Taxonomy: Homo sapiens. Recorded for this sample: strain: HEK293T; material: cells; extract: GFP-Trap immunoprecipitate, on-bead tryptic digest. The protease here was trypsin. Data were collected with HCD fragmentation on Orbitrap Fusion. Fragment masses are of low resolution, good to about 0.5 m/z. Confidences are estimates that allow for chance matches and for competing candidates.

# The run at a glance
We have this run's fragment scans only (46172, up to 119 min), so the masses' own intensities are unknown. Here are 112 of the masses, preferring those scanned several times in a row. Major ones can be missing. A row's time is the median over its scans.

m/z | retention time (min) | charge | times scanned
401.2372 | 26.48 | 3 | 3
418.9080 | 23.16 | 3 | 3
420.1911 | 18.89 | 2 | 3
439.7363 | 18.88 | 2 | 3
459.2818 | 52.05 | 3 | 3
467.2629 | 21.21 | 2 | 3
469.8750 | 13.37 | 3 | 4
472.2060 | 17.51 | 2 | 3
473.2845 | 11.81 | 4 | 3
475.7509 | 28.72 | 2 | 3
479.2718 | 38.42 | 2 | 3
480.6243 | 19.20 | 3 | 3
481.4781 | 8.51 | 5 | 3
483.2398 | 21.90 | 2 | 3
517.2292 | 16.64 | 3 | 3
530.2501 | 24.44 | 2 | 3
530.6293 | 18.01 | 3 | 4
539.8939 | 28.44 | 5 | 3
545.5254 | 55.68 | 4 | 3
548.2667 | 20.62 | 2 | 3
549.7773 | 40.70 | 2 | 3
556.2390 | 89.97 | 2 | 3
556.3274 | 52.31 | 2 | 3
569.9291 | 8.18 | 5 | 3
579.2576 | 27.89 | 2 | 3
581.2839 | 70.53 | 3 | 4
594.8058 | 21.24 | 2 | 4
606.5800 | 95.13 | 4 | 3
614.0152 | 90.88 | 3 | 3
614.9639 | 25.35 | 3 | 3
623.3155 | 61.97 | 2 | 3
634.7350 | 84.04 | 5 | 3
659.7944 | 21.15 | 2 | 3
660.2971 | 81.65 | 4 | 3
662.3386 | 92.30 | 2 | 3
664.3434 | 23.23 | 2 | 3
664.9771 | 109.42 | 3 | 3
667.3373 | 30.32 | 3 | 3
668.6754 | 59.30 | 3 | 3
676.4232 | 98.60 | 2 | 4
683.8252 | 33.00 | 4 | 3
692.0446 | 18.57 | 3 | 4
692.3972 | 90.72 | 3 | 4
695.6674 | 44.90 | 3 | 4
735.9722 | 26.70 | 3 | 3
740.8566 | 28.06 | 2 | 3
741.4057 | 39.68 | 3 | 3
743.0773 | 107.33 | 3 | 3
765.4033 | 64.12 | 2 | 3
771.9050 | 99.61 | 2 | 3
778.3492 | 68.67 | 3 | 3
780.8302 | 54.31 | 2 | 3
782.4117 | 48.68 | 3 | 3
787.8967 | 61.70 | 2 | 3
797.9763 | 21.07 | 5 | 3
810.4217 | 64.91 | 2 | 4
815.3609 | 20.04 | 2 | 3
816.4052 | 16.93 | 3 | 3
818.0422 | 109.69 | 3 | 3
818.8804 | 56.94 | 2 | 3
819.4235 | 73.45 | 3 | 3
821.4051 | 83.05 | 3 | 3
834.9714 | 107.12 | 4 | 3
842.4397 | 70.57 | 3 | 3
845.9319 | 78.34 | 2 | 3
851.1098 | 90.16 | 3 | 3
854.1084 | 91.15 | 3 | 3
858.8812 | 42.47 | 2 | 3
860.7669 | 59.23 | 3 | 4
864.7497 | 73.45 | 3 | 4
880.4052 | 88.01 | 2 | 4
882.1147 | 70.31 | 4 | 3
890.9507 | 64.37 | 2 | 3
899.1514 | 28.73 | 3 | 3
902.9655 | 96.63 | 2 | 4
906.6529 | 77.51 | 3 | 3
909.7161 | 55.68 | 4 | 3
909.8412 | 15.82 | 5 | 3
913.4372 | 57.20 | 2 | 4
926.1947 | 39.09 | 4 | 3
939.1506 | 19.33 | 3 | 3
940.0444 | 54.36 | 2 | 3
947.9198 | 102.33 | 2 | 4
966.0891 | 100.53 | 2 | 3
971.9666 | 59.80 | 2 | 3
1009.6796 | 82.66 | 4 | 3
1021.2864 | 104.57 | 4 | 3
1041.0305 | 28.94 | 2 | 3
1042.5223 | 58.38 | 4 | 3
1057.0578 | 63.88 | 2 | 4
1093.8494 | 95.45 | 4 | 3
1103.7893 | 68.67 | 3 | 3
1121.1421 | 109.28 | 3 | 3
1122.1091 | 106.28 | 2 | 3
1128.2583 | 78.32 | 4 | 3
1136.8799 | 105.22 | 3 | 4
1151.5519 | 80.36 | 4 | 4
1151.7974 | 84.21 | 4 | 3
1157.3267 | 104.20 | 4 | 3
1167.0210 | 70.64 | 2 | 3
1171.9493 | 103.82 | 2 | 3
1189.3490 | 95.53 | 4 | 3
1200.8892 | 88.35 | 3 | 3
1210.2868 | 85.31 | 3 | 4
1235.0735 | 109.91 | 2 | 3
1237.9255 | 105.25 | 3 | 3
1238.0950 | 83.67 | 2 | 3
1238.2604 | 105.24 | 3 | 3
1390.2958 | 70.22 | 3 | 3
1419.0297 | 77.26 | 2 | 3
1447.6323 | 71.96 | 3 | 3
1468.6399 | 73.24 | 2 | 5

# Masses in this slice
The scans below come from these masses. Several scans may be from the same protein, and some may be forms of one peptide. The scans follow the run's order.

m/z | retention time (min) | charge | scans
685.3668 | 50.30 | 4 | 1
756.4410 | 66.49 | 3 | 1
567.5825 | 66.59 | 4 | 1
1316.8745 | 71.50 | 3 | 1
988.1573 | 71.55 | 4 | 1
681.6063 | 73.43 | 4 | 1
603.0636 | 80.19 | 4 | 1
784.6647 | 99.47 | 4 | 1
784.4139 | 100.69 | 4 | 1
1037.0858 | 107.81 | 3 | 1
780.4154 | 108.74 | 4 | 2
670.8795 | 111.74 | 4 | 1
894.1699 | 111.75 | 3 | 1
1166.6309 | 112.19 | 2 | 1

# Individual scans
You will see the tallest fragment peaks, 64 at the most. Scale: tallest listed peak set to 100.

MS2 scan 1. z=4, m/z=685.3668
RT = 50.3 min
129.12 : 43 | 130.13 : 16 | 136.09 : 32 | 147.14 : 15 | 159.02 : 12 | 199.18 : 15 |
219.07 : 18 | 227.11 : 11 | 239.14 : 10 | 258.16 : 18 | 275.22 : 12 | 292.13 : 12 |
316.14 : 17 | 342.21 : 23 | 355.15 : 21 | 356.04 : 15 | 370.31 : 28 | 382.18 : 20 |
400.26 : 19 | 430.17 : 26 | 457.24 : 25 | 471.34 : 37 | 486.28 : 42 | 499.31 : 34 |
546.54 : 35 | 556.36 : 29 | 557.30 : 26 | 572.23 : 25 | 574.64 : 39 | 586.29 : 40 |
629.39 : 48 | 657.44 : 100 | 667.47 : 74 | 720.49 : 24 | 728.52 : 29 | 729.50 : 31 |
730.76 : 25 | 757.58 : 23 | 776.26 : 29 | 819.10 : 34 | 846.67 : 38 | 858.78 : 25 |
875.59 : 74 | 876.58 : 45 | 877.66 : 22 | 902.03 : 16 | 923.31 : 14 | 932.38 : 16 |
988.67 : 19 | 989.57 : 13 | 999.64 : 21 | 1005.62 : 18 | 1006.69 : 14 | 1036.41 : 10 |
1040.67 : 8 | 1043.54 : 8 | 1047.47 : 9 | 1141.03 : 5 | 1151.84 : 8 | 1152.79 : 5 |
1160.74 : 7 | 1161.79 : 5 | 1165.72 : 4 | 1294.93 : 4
Rank 1: not identified

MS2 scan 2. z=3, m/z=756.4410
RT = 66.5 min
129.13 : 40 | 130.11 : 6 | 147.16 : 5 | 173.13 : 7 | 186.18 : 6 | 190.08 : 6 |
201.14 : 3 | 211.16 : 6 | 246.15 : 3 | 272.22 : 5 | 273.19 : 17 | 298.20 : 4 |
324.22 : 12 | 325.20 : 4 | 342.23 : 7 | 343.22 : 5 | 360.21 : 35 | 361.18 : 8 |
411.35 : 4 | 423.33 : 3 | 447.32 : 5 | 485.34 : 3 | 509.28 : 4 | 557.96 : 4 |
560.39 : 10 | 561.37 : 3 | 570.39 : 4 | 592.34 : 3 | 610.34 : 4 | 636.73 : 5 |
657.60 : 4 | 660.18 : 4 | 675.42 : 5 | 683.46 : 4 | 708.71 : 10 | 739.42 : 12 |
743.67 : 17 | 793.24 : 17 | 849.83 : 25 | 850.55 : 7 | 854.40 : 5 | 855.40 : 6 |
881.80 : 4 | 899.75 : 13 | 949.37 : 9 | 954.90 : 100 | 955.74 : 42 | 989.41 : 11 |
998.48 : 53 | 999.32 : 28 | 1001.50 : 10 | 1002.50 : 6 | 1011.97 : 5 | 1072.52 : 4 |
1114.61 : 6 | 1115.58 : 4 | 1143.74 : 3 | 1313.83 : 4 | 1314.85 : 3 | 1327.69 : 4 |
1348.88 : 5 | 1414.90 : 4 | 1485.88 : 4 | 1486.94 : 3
Rank 1: SGKSPILVATAVAARGLDISNVK - firm, 99%
Protein: ATP-dependent RNA helicase DDX3X (DDX3X, O00571)
Assigned peaks: 954.90 [y19^2 or b20^2]; 998.48 [y20^2]; 129.13 [y1-H2O]; 360.21 [y3 or b4]; 849.83 [y17^2]; 793.24 [y16^2]; 273.19 [b3]; 743.67 [y15^2]; 989.41 [y20-H2O^2 or y20-NH3^2]; 560.39 [y5]; 708.71 [y21^3]; 1001.50 [y9]; 1002.50 [y9 13C]; 147.16 [y1]; 447.32 [y4]; 675.42 [y6]; 1485.88 [y15]; 1414.90 [y14]; 657.60 [y13^2]; 1072.52 [y10]; 570.39 [b6]; 1313.83 [y13]; 683.46 [b7]; 561.37 [y5 13C]; 1314.85 [y13 13C]; 246.15 [y2]; 1143.74 [y11]; 423.33 [y8^2]; 1486.94 [y15 13C]

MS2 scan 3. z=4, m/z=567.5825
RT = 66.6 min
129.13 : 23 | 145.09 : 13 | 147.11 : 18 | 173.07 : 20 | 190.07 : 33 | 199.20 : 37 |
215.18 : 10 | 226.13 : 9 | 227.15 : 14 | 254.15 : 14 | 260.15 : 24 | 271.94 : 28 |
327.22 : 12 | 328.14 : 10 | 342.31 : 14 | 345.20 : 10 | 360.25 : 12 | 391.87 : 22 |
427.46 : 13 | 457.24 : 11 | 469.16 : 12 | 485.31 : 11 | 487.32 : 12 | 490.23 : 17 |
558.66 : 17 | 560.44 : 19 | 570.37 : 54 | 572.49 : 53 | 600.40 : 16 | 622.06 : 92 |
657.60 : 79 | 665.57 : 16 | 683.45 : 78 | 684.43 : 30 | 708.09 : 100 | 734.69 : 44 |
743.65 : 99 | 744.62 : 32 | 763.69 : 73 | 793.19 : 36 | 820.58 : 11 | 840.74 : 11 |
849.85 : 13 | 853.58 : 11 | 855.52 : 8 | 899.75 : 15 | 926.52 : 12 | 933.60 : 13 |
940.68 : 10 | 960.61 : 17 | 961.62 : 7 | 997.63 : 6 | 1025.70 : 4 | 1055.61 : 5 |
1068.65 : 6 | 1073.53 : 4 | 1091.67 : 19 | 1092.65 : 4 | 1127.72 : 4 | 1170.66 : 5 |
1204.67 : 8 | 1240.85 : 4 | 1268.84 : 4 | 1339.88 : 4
The same neutral mass as scan 2, in a different charge state and at about the same time. The peaks in common include scan 2's b6, b7, y1, y5, y13^2, y15^2, y16^2 and y17^2.
Rank 1: SGKSPILVATAVAARGLDISNVK - firm, 99%
Protein: ATP-dependent RNA helicase DDX3X (DDX3X, O00571)
Assigned peaks: 708.09 [y14^2]; 743.65 [y15^2]; 622.06 [y12^2]; 657.60 [y13^2]; 683.45 [b7]; 570.37 [b6]; 572.49 [y11^2]; 734.69 [y15-H2O^2]; 793.19 [y16^2]; 684.43 [b7 13C]; 129.13 [y1-H2O]; 391.87 [b8^2]; 560.44 [y5]; 147.11 [y1]; 849.85 [y17^2]; 145.09 [b2]; 427.46 [b9^2]; 926.52 [a10]; 360.25 [y3 or b4]; 840.74 [y17-H2O^2]; 457.24 [b5]; 853.58 [b9]; 1055.61 [y10-NH3]; 1025.70 [b11]

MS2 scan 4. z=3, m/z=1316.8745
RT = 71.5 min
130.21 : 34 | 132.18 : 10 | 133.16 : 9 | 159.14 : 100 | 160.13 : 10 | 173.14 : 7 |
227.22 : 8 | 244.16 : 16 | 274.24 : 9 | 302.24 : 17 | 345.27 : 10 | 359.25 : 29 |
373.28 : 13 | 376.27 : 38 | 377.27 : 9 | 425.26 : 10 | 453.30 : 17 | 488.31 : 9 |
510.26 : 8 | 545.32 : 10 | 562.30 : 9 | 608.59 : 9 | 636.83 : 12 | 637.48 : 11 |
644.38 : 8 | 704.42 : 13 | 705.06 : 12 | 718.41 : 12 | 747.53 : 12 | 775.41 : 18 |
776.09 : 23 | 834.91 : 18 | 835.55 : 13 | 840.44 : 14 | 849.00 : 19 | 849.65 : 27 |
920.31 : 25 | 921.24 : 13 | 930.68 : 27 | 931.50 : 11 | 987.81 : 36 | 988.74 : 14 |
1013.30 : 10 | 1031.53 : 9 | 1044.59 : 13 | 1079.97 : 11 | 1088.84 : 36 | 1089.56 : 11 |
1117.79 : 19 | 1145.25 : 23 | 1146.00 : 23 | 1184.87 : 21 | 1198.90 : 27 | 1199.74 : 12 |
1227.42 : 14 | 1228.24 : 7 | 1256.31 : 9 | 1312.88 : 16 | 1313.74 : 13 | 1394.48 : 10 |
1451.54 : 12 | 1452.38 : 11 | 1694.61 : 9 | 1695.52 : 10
Rank 1: SGGGGHGSSRGFGGGGYGGFYNSDGYGGNYNSQGVDWWGN - firm, 99%
Protein: ATP-dependent RNA helicase DDX3X (DDX3X, O00571)
Assigned peaks: 159.14 [imm(W)]; 376.27 [y3]; 1088.84 [b24^2]; 987.81 [b22^2]; 130.21 [b4^2]; 359.25 [y3-NH3]; 930.68 [b21^2]; 1198.90 [b26^2]; 849.00 [b20^2]; 775.41 [b19^2]; 453.30 [b6]; 1312.88 [b29^2]; 1227.42 [b27^2]; 840.44 [b10]; 1044.59 [b12]; 1451.54 [b31^2]; 636.83 [b16^2]; 718.41 [b17^2]; 545.32 [y4-NH3]; 1394.48 [b30^2]; 562.30 [y4]; 1694.61 [b36^2]; 608.59 [b15^2]; 377.27 [y3 13C]; 510.26 [b7]; 227.22 [b6^2]; 173.14 [y2-NH3]

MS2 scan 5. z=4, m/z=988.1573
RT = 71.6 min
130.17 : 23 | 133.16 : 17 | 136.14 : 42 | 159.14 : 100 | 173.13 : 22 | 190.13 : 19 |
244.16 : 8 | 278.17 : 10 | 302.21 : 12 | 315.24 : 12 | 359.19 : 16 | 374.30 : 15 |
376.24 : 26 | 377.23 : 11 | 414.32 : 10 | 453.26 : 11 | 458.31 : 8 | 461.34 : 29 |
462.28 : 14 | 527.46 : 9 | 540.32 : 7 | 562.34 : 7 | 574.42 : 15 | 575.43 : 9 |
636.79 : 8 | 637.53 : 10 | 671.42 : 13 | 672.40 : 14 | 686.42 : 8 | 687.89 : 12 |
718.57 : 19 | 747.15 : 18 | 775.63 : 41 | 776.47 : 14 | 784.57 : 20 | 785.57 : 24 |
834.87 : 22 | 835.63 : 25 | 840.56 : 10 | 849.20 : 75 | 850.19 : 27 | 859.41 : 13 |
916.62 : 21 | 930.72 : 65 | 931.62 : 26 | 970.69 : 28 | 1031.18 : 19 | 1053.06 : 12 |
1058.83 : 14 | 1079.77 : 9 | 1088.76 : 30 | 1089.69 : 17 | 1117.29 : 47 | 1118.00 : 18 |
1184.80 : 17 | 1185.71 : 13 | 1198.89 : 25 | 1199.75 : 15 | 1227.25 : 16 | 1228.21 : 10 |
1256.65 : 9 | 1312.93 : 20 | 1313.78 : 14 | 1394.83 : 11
Rank 1: SGGGGHGSSRGFGGGGYGGFYNSDGYGGNYNSQGVDWWGN with an M+1 precursor - good, 85%
Protein: ATP-dependent RNA helicase DDX3X (DDX3X, O00571)
Assigned peaks: 159.14 [imm(W)]; 849.20 [b20^2]; 930.72 [b21^2]; 1117.29 [b25^2]; 136.14 [imm(Y)]; 775.63 [b19^2]; 1088.76 [b24^2]; 376.24 [y3]; 1198.89 [b26^2]; 173.13 [y2-NH3]; 1312.93 [b29^2]; 718.57 [b17^2]; 190.13 [y2]; 1031.18 [b23^2]; 747.15 [b18^2]; 133.16 [y1]; 359.19 [y3-NH3]; 1227.25 [b27^2]; 687.89 [b23^3]; 453.26 [b6]; 636.79 [b16^2]; 562.34 [y4]

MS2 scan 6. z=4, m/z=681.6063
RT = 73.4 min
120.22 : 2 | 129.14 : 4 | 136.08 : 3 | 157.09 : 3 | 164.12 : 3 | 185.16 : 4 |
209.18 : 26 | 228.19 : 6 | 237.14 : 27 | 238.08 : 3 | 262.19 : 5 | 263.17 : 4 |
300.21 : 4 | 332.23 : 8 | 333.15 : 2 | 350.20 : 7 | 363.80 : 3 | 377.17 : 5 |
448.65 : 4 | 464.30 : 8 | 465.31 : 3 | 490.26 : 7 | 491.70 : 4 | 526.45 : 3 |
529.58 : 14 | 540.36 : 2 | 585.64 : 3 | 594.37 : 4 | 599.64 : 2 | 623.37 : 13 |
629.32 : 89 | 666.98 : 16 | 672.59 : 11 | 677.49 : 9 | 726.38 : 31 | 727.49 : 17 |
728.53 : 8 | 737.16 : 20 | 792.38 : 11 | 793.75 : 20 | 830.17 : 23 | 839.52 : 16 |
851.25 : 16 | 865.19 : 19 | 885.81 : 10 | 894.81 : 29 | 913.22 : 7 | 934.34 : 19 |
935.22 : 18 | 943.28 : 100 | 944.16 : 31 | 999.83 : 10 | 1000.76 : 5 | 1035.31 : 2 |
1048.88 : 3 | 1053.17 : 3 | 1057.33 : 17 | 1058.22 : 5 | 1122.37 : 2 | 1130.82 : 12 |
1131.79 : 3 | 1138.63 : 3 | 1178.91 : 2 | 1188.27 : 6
Rank 1: HVINFDLPSDIEEYVHRIGRTGR - firm, 99%
Protein: ATP-dependent RNA helicase DDX3X (DDX3X, O00571) (or a close relative)
Assigned peaks: 943.28 [y16^2]; 629.32 [y16^3]; 726.38 [b6]; 894.81 [y15^2]; 237.14 [b2]; 209.18 [a2]; 830.17 [y21^3]; 793.75 [y13^2]; 737.16 [y12^2]; 1057.33 [y18^2]; 727.49 [b6 13C]; 851.25 [y14^2]; 839.52 [b7]; 666.98 [y17^3]; 529.58 [y13^3]; 1130.82 [y19^2]; 672.59 [y11^2]; 999.83 [y17^2]; 677.49 [parent-H2O^4]; 332.23 [b3-H2O]; 464.30 [b4]; 350.20 [b3]; 594.37 [b5-NH3]; 363.80 [b6^2]; 1138.63 [b10]; 157.09 [y1-H2O]; 465.31 [b4 13C]; 136.08 [imm(Y)]; 526.45 [y9^2]; 120.22 [imm(F)]

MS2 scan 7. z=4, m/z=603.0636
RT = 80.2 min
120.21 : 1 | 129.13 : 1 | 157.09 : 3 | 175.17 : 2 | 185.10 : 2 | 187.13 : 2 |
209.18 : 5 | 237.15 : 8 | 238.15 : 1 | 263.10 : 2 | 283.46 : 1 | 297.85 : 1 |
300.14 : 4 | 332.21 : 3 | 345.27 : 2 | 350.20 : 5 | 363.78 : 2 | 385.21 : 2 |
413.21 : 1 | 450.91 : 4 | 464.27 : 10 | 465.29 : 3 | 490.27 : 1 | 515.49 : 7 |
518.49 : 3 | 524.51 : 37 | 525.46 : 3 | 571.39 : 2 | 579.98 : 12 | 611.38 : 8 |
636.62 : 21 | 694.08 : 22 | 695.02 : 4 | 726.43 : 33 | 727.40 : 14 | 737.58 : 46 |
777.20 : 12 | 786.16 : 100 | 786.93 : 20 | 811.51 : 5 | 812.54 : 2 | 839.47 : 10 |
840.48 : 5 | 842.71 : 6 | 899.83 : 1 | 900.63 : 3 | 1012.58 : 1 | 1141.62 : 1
Relative to scan 6, the neutral mass is about 314.17 Da lighter. The peaks in common include that scan's b2, b3, b4, b6 and b7. Shifted by that mass, divided by the ion's charge: that scan's y11^2 to 515.49 (y8^2 here), y12^2 to 579.98 (y9^2 here), y13^2 to 636.62 (y10^2 here), y14^2 to 694.08 (y11^2 here), y16^2 to 786.16 (y13^2 here).
Rank 1: HVINFDLPSDIEEYVHRIGR - firm, 99%
Protein: ATP-dependent RNA helicase DDX3X (DDX3X, O00571) (or a close relative)
Assigned peaks: 786.16 [y13^2]; 737.58 [y6 or y12^2]; 524.51 [y13^3]; 726.43 [b6]; 694.08 [y11^2]; 636.62 [y10^2]; 727.40 [b6 13C]; 777.20 [y13-H2O^2]; 579.98 [y9^2]; 464.27 [b4]; 839.47 [b7]; 237.15 [b2]; 611.38 [b5]; 515.49 [y8^2]; 842.71 [y14^2]; 209.18 [a2]; 350.20 [b3]; 840.48 [b7 13C]; 811.51 [a7]; 450.91 [y7^2]; 465.29 [b4 13C]; 332.21 [b3-H2O]; 157.09 [y1-H2O]; 900.63 [y7]; 345.27 [y3]; 175.17 [y1]

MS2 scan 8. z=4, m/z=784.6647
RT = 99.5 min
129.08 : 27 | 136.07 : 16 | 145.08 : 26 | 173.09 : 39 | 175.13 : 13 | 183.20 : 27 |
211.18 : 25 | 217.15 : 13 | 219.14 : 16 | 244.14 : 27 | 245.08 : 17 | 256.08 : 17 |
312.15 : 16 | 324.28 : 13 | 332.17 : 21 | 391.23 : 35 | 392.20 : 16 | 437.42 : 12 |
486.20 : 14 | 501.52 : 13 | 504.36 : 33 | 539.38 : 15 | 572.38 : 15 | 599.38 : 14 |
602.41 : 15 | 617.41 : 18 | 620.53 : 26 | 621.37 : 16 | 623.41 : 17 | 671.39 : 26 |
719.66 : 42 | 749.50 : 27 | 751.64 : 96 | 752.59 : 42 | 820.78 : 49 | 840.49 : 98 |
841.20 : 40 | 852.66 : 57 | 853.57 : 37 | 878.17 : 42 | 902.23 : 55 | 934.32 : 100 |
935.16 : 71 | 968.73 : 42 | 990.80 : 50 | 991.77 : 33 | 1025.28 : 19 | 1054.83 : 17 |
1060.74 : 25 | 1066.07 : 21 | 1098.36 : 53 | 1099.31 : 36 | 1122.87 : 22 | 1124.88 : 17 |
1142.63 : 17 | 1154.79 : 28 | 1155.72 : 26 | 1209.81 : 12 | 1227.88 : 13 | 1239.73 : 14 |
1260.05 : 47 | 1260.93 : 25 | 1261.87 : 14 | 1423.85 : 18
Rank 1: TAAFLLPILSQIYSDGPGEALRAM[Oxidation]KENGR with an M+1 precursor - firm, 98%
Protein: ATP-dependent RNA helicase DDX3X (DDX3X, O00571)
Assigned peaks: 934.32 [y17^2]; 840.49 [y23^3]; 751.64 [y14^2]; 852.66 [y16^2]; 1098.36 [y20^2]; 990.80 [y18^2]; 1260.05 [y23^2]; 878.17 [y24^3]; 968.73 [b27^3]; 173.09 [b2]; 391.23 [b4]; 504.36 [b5]; 1154.79 [y21^2]; 244.14 [b3]; 145.08 [a2]; 617.41 [b6]; 1054.83 [y19^2]; 136.07 [imm(Y)]; 486.20 [b5-H2O]; 599.38 [b6-H2O]; 501.52 [y14^3]; 175.13 [y1]

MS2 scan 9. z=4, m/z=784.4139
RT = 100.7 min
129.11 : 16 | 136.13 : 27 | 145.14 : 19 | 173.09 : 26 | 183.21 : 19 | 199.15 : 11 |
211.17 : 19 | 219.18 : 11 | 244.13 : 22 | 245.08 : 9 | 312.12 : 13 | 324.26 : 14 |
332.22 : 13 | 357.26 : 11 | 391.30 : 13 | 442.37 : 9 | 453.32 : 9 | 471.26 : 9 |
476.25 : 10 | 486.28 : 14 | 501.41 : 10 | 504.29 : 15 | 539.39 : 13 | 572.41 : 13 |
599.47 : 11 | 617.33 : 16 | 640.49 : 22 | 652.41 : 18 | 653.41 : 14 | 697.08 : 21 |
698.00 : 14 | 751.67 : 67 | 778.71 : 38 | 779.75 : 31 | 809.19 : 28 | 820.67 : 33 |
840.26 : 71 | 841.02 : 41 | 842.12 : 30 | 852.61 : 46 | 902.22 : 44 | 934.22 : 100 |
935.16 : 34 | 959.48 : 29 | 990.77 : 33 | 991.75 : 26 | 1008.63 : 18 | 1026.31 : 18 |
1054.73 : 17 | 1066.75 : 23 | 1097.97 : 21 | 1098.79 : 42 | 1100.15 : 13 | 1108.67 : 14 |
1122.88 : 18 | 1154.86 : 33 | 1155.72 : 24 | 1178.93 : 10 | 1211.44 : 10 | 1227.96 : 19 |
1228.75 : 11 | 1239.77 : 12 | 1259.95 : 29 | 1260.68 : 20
Rank 1: TAAFLLPILSQIYSDGPGEALRAM[Oxidation]KENGR - firm, 99%
Protein: ATP-dependent RNA helicase DDX3X (DDX3X, O00571)
Assigned peaks: 934.22 [y17^2]; 840.26 [y23^3]; 751.67 [y14^2]; 852.61 [y16^2]; 990.77 [y18^2]; 1154.86 [y21^2]; 959.48 [y8-H2O]; 1259.95 [y23^2]; 809.19 [y15^2]; 136.13 [imm(Y)]; 173.09 [b2]; 244.13 [b3]; 1097.97 [y20^2]; 145.14 [a2]; 1054.73 [y19^2]; 617.33 [b6]; 504.29 [b5]; 486.28 [b5-H2O]; 391.30 [b4]; 501.41 [y14^3]; 1211.44 [y22^2]; 476.25 [a5]

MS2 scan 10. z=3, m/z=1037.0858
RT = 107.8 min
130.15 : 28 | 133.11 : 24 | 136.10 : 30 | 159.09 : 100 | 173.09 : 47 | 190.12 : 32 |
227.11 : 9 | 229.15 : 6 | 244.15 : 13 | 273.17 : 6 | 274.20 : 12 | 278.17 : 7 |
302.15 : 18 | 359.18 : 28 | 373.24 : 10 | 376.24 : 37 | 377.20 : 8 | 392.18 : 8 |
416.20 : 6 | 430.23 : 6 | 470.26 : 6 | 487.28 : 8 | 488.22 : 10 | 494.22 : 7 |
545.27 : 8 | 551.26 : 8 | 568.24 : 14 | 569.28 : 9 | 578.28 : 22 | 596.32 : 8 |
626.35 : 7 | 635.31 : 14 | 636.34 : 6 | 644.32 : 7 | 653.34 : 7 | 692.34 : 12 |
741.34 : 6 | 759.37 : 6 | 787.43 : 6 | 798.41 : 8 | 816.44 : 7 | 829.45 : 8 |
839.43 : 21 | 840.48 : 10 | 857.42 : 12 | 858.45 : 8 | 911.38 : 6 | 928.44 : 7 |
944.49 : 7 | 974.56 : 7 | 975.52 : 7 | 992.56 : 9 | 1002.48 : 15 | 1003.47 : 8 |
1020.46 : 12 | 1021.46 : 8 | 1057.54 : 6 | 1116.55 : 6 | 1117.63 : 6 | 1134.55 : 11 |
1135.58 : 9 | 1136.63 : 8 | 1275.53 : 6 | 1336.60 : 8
Rank 1: GFGGGGYGGFYNSDGYGGNYNSQGVDWWGN - good, 90%
Protein: ATP-dependent RNA helicase DDX3X (DDX3X, O00571) (or a close relative)
Assigned peaks: 159.09 [imm(W)]; 173.09 [y2-NH3]; 376.24 [y3 or b5]; 190.12 [y2]; 136.10 [imm(Y)]; 359.18 [y3-NH3]; 133.11 [y1]; 578.28 [b7-H2O]; 839.43 [b10-H2O]; 302.15 [b4-NH3]; 1002.48 [b11-H2O]; 635.31 [b8-H2O]; 244.15 [b3-H2O]; 1020.46 [b11]; 857.42 [b10]; 692.34 [b9-H2O]; 1134.55 [b12]; 840.48 [b10-H2O 13C]; 1135.58 [b12 13C]; 992.56 [a11]; 829.45 [a10]; 1021.46 [b11 13C]; 545.27 [y4-NH3]; 1336.60 [b14]; 1003.47 [b11-H2O 13C]; 596.32 [b7]; 858.45 [b10 13C]; 798.41 [b17-H2O^2]; 816.44 [y7-NH3]; 653.34 [b8]; 974.56 [b20^2]; 944.49 [y8-NH3]; 636.34 [b8-H2O 13C]; 1116.55 [b12-H2O]; 759.37 [y6-NH3]

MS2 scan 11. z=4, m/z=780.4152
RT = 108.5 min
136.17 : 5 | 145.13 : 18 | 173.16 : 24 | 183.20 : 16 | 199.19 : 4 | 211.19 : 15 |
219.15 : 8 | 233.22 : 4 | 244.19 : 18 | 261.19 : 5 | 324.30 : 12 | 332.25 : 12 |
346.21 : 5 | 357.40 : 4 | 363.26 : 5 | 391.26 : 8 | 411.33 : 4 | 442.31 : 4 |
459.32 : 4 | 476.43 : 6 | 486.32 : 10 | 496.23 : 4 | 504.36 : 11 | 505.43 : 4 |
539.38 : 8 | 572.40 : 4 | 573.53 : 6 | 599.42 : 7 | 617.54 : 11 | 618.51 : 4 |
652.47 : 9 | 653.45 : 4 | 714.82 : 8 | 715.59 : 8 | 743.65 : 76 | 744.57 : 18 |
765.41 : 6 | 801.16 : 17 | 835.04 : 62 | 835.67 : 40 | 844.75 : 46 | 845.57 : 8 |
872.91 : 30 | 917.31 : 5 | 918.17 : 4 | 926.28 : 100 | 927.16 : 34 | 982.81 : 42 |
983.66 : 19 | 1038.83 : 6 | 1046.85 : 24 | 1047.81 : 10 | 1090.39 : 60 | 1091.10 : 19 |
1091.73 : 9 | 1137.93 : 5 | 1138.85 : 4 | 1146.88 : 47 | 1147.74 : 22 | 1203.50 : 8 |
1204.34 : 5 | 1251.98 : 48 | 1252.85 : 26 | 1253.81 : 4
Against scan 9, this peptide measures about 15.99 Da lighter. The peaks in common include scan 9's b2, b3, b4, b5 and b6. Moved by the same mass, divided by the ion's charge: that scan's y14^2 to 743.65, y15^2 to 801.16, y16^2 to 844.75, y17^2 to 926.28, y18^2 to 982.81.
Rank 1: TAAFLLPILSQIYSDGPGEALRAMKENGR - firm, 99%
Protein: ATP-dependent RNA helicase DDX3X (DDX3X, O00571)
Assigned peaks: 926.28 [y17^2]; 743.65 [y14^2]; 835.04 [y23^3]; 1090.39 [y20^2]; 1251.98 [y23^2]; 1146.88 [y21^2]; 844.75 [y16^2]; 982.81 [y18^2]; 872.91 [y24^3]; 1046.85 [y19^2]; 173.16 [b2]; 145.13 [a2]; 244.19 [b3]; 801.16 [y15^2]; 617.54 [b6]; 504.36 [b5]; 486.32 [b5-H2O]; 1203.50 [y22^2]; 391.26 [b4]; 599.42 [b6-H2O]; 573.53 [y10^2]; 136.17 [imm(Y)]; 346.21 [y3]; 618.51 [b6 13C]; 505.43 [b5 13C]

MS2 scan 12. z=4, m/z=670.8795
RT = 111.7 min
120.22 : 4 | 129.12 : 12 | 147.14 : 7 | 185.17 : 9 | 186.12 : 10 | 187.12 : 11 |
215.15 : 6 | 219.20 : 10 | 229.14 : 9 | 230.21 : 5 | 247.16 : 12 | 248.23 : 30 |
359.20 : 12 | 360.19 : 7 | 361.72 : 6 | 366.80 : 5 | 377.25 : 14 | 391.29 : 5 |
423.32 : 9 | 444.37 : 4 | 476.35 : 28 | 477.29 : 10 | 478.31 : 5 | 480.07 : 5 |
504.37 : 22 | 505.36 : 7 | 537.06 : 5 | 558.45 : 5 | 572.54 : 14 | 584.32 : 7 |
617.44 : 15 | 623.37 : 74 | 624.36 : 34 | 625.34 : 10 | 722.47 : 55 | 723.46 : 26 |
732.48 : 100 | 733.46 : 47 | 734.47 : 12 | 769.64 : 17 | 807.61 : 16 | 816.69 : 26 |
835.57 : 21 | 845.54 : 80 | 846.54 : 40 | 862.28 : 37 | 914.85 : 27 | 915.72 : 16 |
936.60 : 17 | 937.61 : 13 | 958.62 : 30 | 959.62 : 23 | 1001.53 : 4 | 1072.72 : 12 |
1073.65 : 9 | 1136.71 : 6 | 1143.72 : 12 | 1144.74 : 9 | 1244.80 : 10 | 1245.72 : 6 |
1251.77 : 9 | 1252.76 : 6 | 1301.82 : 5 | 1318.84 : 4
Rank 1: RSFLLDLLNATGKDSLTLVFVETK - firm, 99%
Protein: ATP-dependent RNA helicase DDX3X (DDX3X, O00571)
Assigned peaks: 732.48 [b6]; 845.54 [b7]; 623.37 [y5]; 722.47 [y6]; 733.46 [b6 13C]; 846.54 [b7 13C]; 862.28 [y16^2]; 624.36 [y5 13C]; 958.62 [b8]; 248.23 [y2]; 476.35 [y4]; 816.69 [b15^2]; 723.46 [y6 13C]; 959.62 [b8 13C]; 504.37 [b4]; 835.57 [y7]; 769.64 [y14^2]; 936.60 [y8]; 617.44 [b5]; 377.25 [y3]; 572.54 [b10^2]; 937.61 [y8 13C]; 1143.72 [b10]; 359.20 [y3-H2O]; 129.12 [y1-H2O or a1]; 1072.72 [b9]; 477.29 [y4 13C]; 1244.80 [b11]; 1073.65 [b9 13C]; 1251.77 [y11]; 1144.74 [b10 13C]; 423.32 [b7^2]; 505.36 [b4 13C]; 147.14 [y1]; 361.72 [y6^2]; 1136.71 [y10]; 1252.76 [y11 13C]; 1245.72 [b11 13C]; 366.80 [b6^2]; 391.29 [b3]; 1301.82 [b12]; 120.22 [imm(F)]

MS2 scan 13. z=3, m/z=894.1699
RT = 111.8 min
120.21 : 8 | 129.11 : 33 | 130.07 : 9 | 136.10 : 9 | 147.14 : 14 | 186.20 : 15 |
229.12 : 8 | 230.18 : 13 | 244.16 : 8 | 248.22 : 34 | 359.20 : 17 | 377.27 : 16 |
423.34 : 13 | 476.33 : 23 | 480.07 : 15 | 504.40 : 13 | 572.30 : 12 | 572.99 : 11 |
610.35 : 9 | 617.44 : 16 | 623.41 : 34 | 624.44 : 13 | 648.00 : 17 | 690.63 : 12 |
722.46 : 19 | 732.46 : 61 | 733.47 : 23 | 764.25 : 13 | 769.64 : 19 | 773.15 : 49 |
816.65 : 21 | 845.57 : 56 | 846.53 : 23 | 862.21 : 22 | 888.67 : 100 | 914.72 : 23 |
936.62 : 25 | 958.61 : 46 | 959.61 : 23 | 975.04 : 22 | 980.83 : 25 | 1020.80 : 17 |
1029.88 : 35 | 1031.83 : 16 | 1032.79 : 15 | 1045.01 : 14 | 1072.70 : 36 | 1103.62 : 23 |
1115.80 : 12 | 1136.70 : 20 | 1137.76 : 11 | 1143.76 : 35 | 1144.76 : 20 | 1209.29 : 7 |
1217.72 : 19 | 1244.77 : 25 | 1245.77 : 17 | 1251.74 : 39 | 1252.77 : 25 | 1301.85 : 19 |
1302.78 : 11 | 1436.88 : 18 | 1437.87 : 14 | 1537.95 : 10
The same neutral mass as scan 12, in a different charge state and at about the same time. The peaks in common include that scan's y4, y5, y6, y8, y10, y11, y14^2 and y16^2.
Rank 1: RSFLLDLLNATGKDSLTLVFVETK - firm, 99%
Protein: ATP-dependent RNA helicase DDX3X (DDX3X, O00571)
Assigned peaks: 732.46 [b6]; 845.57 [b7]; 773.15 [b14^2]; 958.61 [b8]; 1251.74 [y11]; 1072.70 [b9]; 1143.76 [b10]; 1029.88 [b19^2]; 623.41 [y5]; 248.22 [y2]; 129.11 [a1 or y1-H2O]; 1244.77 [b11]; 1252.77 [y11 13C]; 936.62 [y8]; 959.61 [b8 13C]; 846.53 [b7 13C]; 914.72 [b17-H2O^2]; 733.47 [b6 13C]; 476.33 [y4]; 975.04 [y18^2]; 862.21 [y16^2]; 816.65 [b15^2]; 1144.76 [b10 13C]; 1136.70 [y10]; 722.46 [y6]; 1301.85 [b12]; 769.64 [y14^2]; 1436.88 [y13]; 1245.77 [b11 13C]; 359.20 [y3-H2O]; 1020.80 [b19-H2O^2]; 377.27 [y3]; 617.44 [b5]; 480.07 [b8^2 or y13^3]; 147.14 [y1]; 1437.87 [y13 13C]; 423.34 [b7^2]; 624.44 [y5 13C]; 764.25 [y21^3 or b14-H2O^2]; 504.40 [b4]; 230.18 [y2-H2O]; 572.30 [b10^2]; 690.63 [y12^2]; 1137.76 [y10 13C]; 1302.78 [b12 13C]; 1537.95 [y14]; 120.21 [imm(F)]; 244.16 [b2]

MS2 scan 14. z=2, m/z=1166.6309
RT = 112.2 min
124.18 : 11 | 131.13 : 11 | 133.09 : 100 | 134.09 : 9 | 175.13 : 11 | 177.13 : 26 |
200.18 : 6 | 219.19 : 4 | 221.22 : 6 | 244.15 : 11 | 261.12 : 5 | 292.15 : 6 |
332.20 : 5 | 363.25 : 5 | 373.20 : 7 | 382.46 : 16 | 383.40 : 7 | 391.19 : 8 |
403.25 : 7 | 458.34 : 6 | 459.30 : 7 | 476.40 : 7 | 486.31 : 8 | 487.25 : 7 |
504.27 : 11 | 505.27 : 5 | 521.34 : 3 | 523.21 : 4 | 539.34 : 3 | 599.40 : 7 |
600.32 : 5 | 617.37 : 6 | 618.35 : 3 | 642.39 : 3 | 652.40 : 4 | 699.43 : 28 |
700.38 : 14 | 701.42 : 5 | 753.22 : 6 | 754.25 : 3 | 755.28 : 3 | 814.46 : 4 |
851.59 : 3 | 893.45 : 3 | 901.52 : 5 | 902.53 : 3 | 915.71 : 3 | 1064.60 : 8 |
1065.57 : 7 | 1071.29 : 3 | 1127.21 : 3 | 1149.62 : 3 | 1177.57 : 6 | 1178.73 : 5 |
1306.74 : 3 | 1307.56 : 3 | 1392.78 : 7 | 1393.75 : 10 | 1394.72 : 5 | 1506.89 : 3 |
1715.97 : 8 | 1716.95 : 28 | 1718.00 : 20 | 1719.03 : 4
Compared with scan 11, this peptide measures about 786.38 Da lighter. Recurring here: scan 11's b3, b4, b5 and b6.
Rank 1: TAAFLLPILSQIYSDGPGEALR - firm, 99%
Protein: ATP-dependent RNA helicase DDX3X (DDX3X, O00571)
Assigned peaks: 699.43 [y7]; 700.38 [y7 13C]; 175.13 [y1]; 244.15 [b3]; 504.27 [b5]; 486.31 [b5-H2O]; 1715.97 [y16]; 391.19 [b4]; 1064.60 [y10]; 476.40 [a5]; 599.40 [b6-H2O]; 1392.78 [y13]; 373.20 [b4-H2O]; 1065.57 [y10 13C]; 1177.57 [y11]; 617.37 [b6]; 363.25 [a4]; 1178.73 [y11 13C]; 901.52 [y9]; 814.46 [y8]; 902.53 [y9 13C]; 642.39 [y6]; 618.35 [b6 13C]

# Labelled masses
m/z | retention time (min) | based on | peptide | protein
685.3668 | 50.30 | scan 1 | unassigned | -
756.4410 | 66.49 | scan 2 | SGKSPILVATAVAARGLDISNVK | DDX3X
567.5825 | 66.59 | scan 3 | SGKSPILVATAVAARGLDISNVK | DDX3X
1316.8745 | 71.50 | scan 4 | SGGGGHGSSRGFGGGGYGGFYNSDGYGGNYNSQGVDWWGN | DDX3X
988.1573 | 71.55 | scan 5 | SGGGGHGSSRGFGGGGYGGFYNSDGYGGNYNSQGVDWWGN with an M+1 precursor | DDX3X
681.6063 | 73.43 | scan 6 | HVINFDLPSDIEEYVHRIGRTGR | DDX3X (or a close relative)
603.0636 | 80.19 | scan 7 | HVINFDLPSDIEEYVHRIGR | DDX3X (or a close relative)
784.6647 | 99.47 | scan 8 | TAAFLLPILSQIYSDGPGEALRAM[Oxidation]KENGR with an M+1 precursor | DDX3X
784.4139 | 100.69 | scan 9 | TAAFLLPILSQIYSDGPGEALRAM[Oxidation]KENGR | DDX3X
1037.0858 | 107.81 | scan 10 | GFGGGGYGGFYNSDGYGGNYNSQGVDWWGN | DDX3X (or a close relative)
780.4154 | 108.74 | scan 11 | TAAFLLPILSQIYSDGPGEALRAMKENGR | DDX3X
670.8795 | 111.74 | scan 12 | RSFLLDLLNATGKDSLTLVFVETK | DDX3X
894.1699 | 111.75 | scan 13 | RSFLLDLLNATGKDSLTLVFVETK | DDX3X
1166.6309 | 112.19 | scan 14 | TAAFLLPILSQIYSDGPGEALR | DDX3X

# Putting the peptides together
- Scans 2, 3, 4, 5, 6, 7, 8, 9, 10, 11, 12, 13 and 14: 8 peptides of ATP-dependent RNA helicase DDX3X (DDX3X, O00571). These scans cover residues 231-259, 428-451, 489-534 and 623-662 of its 662 residues. 3 of the peptides could also come from a close relative.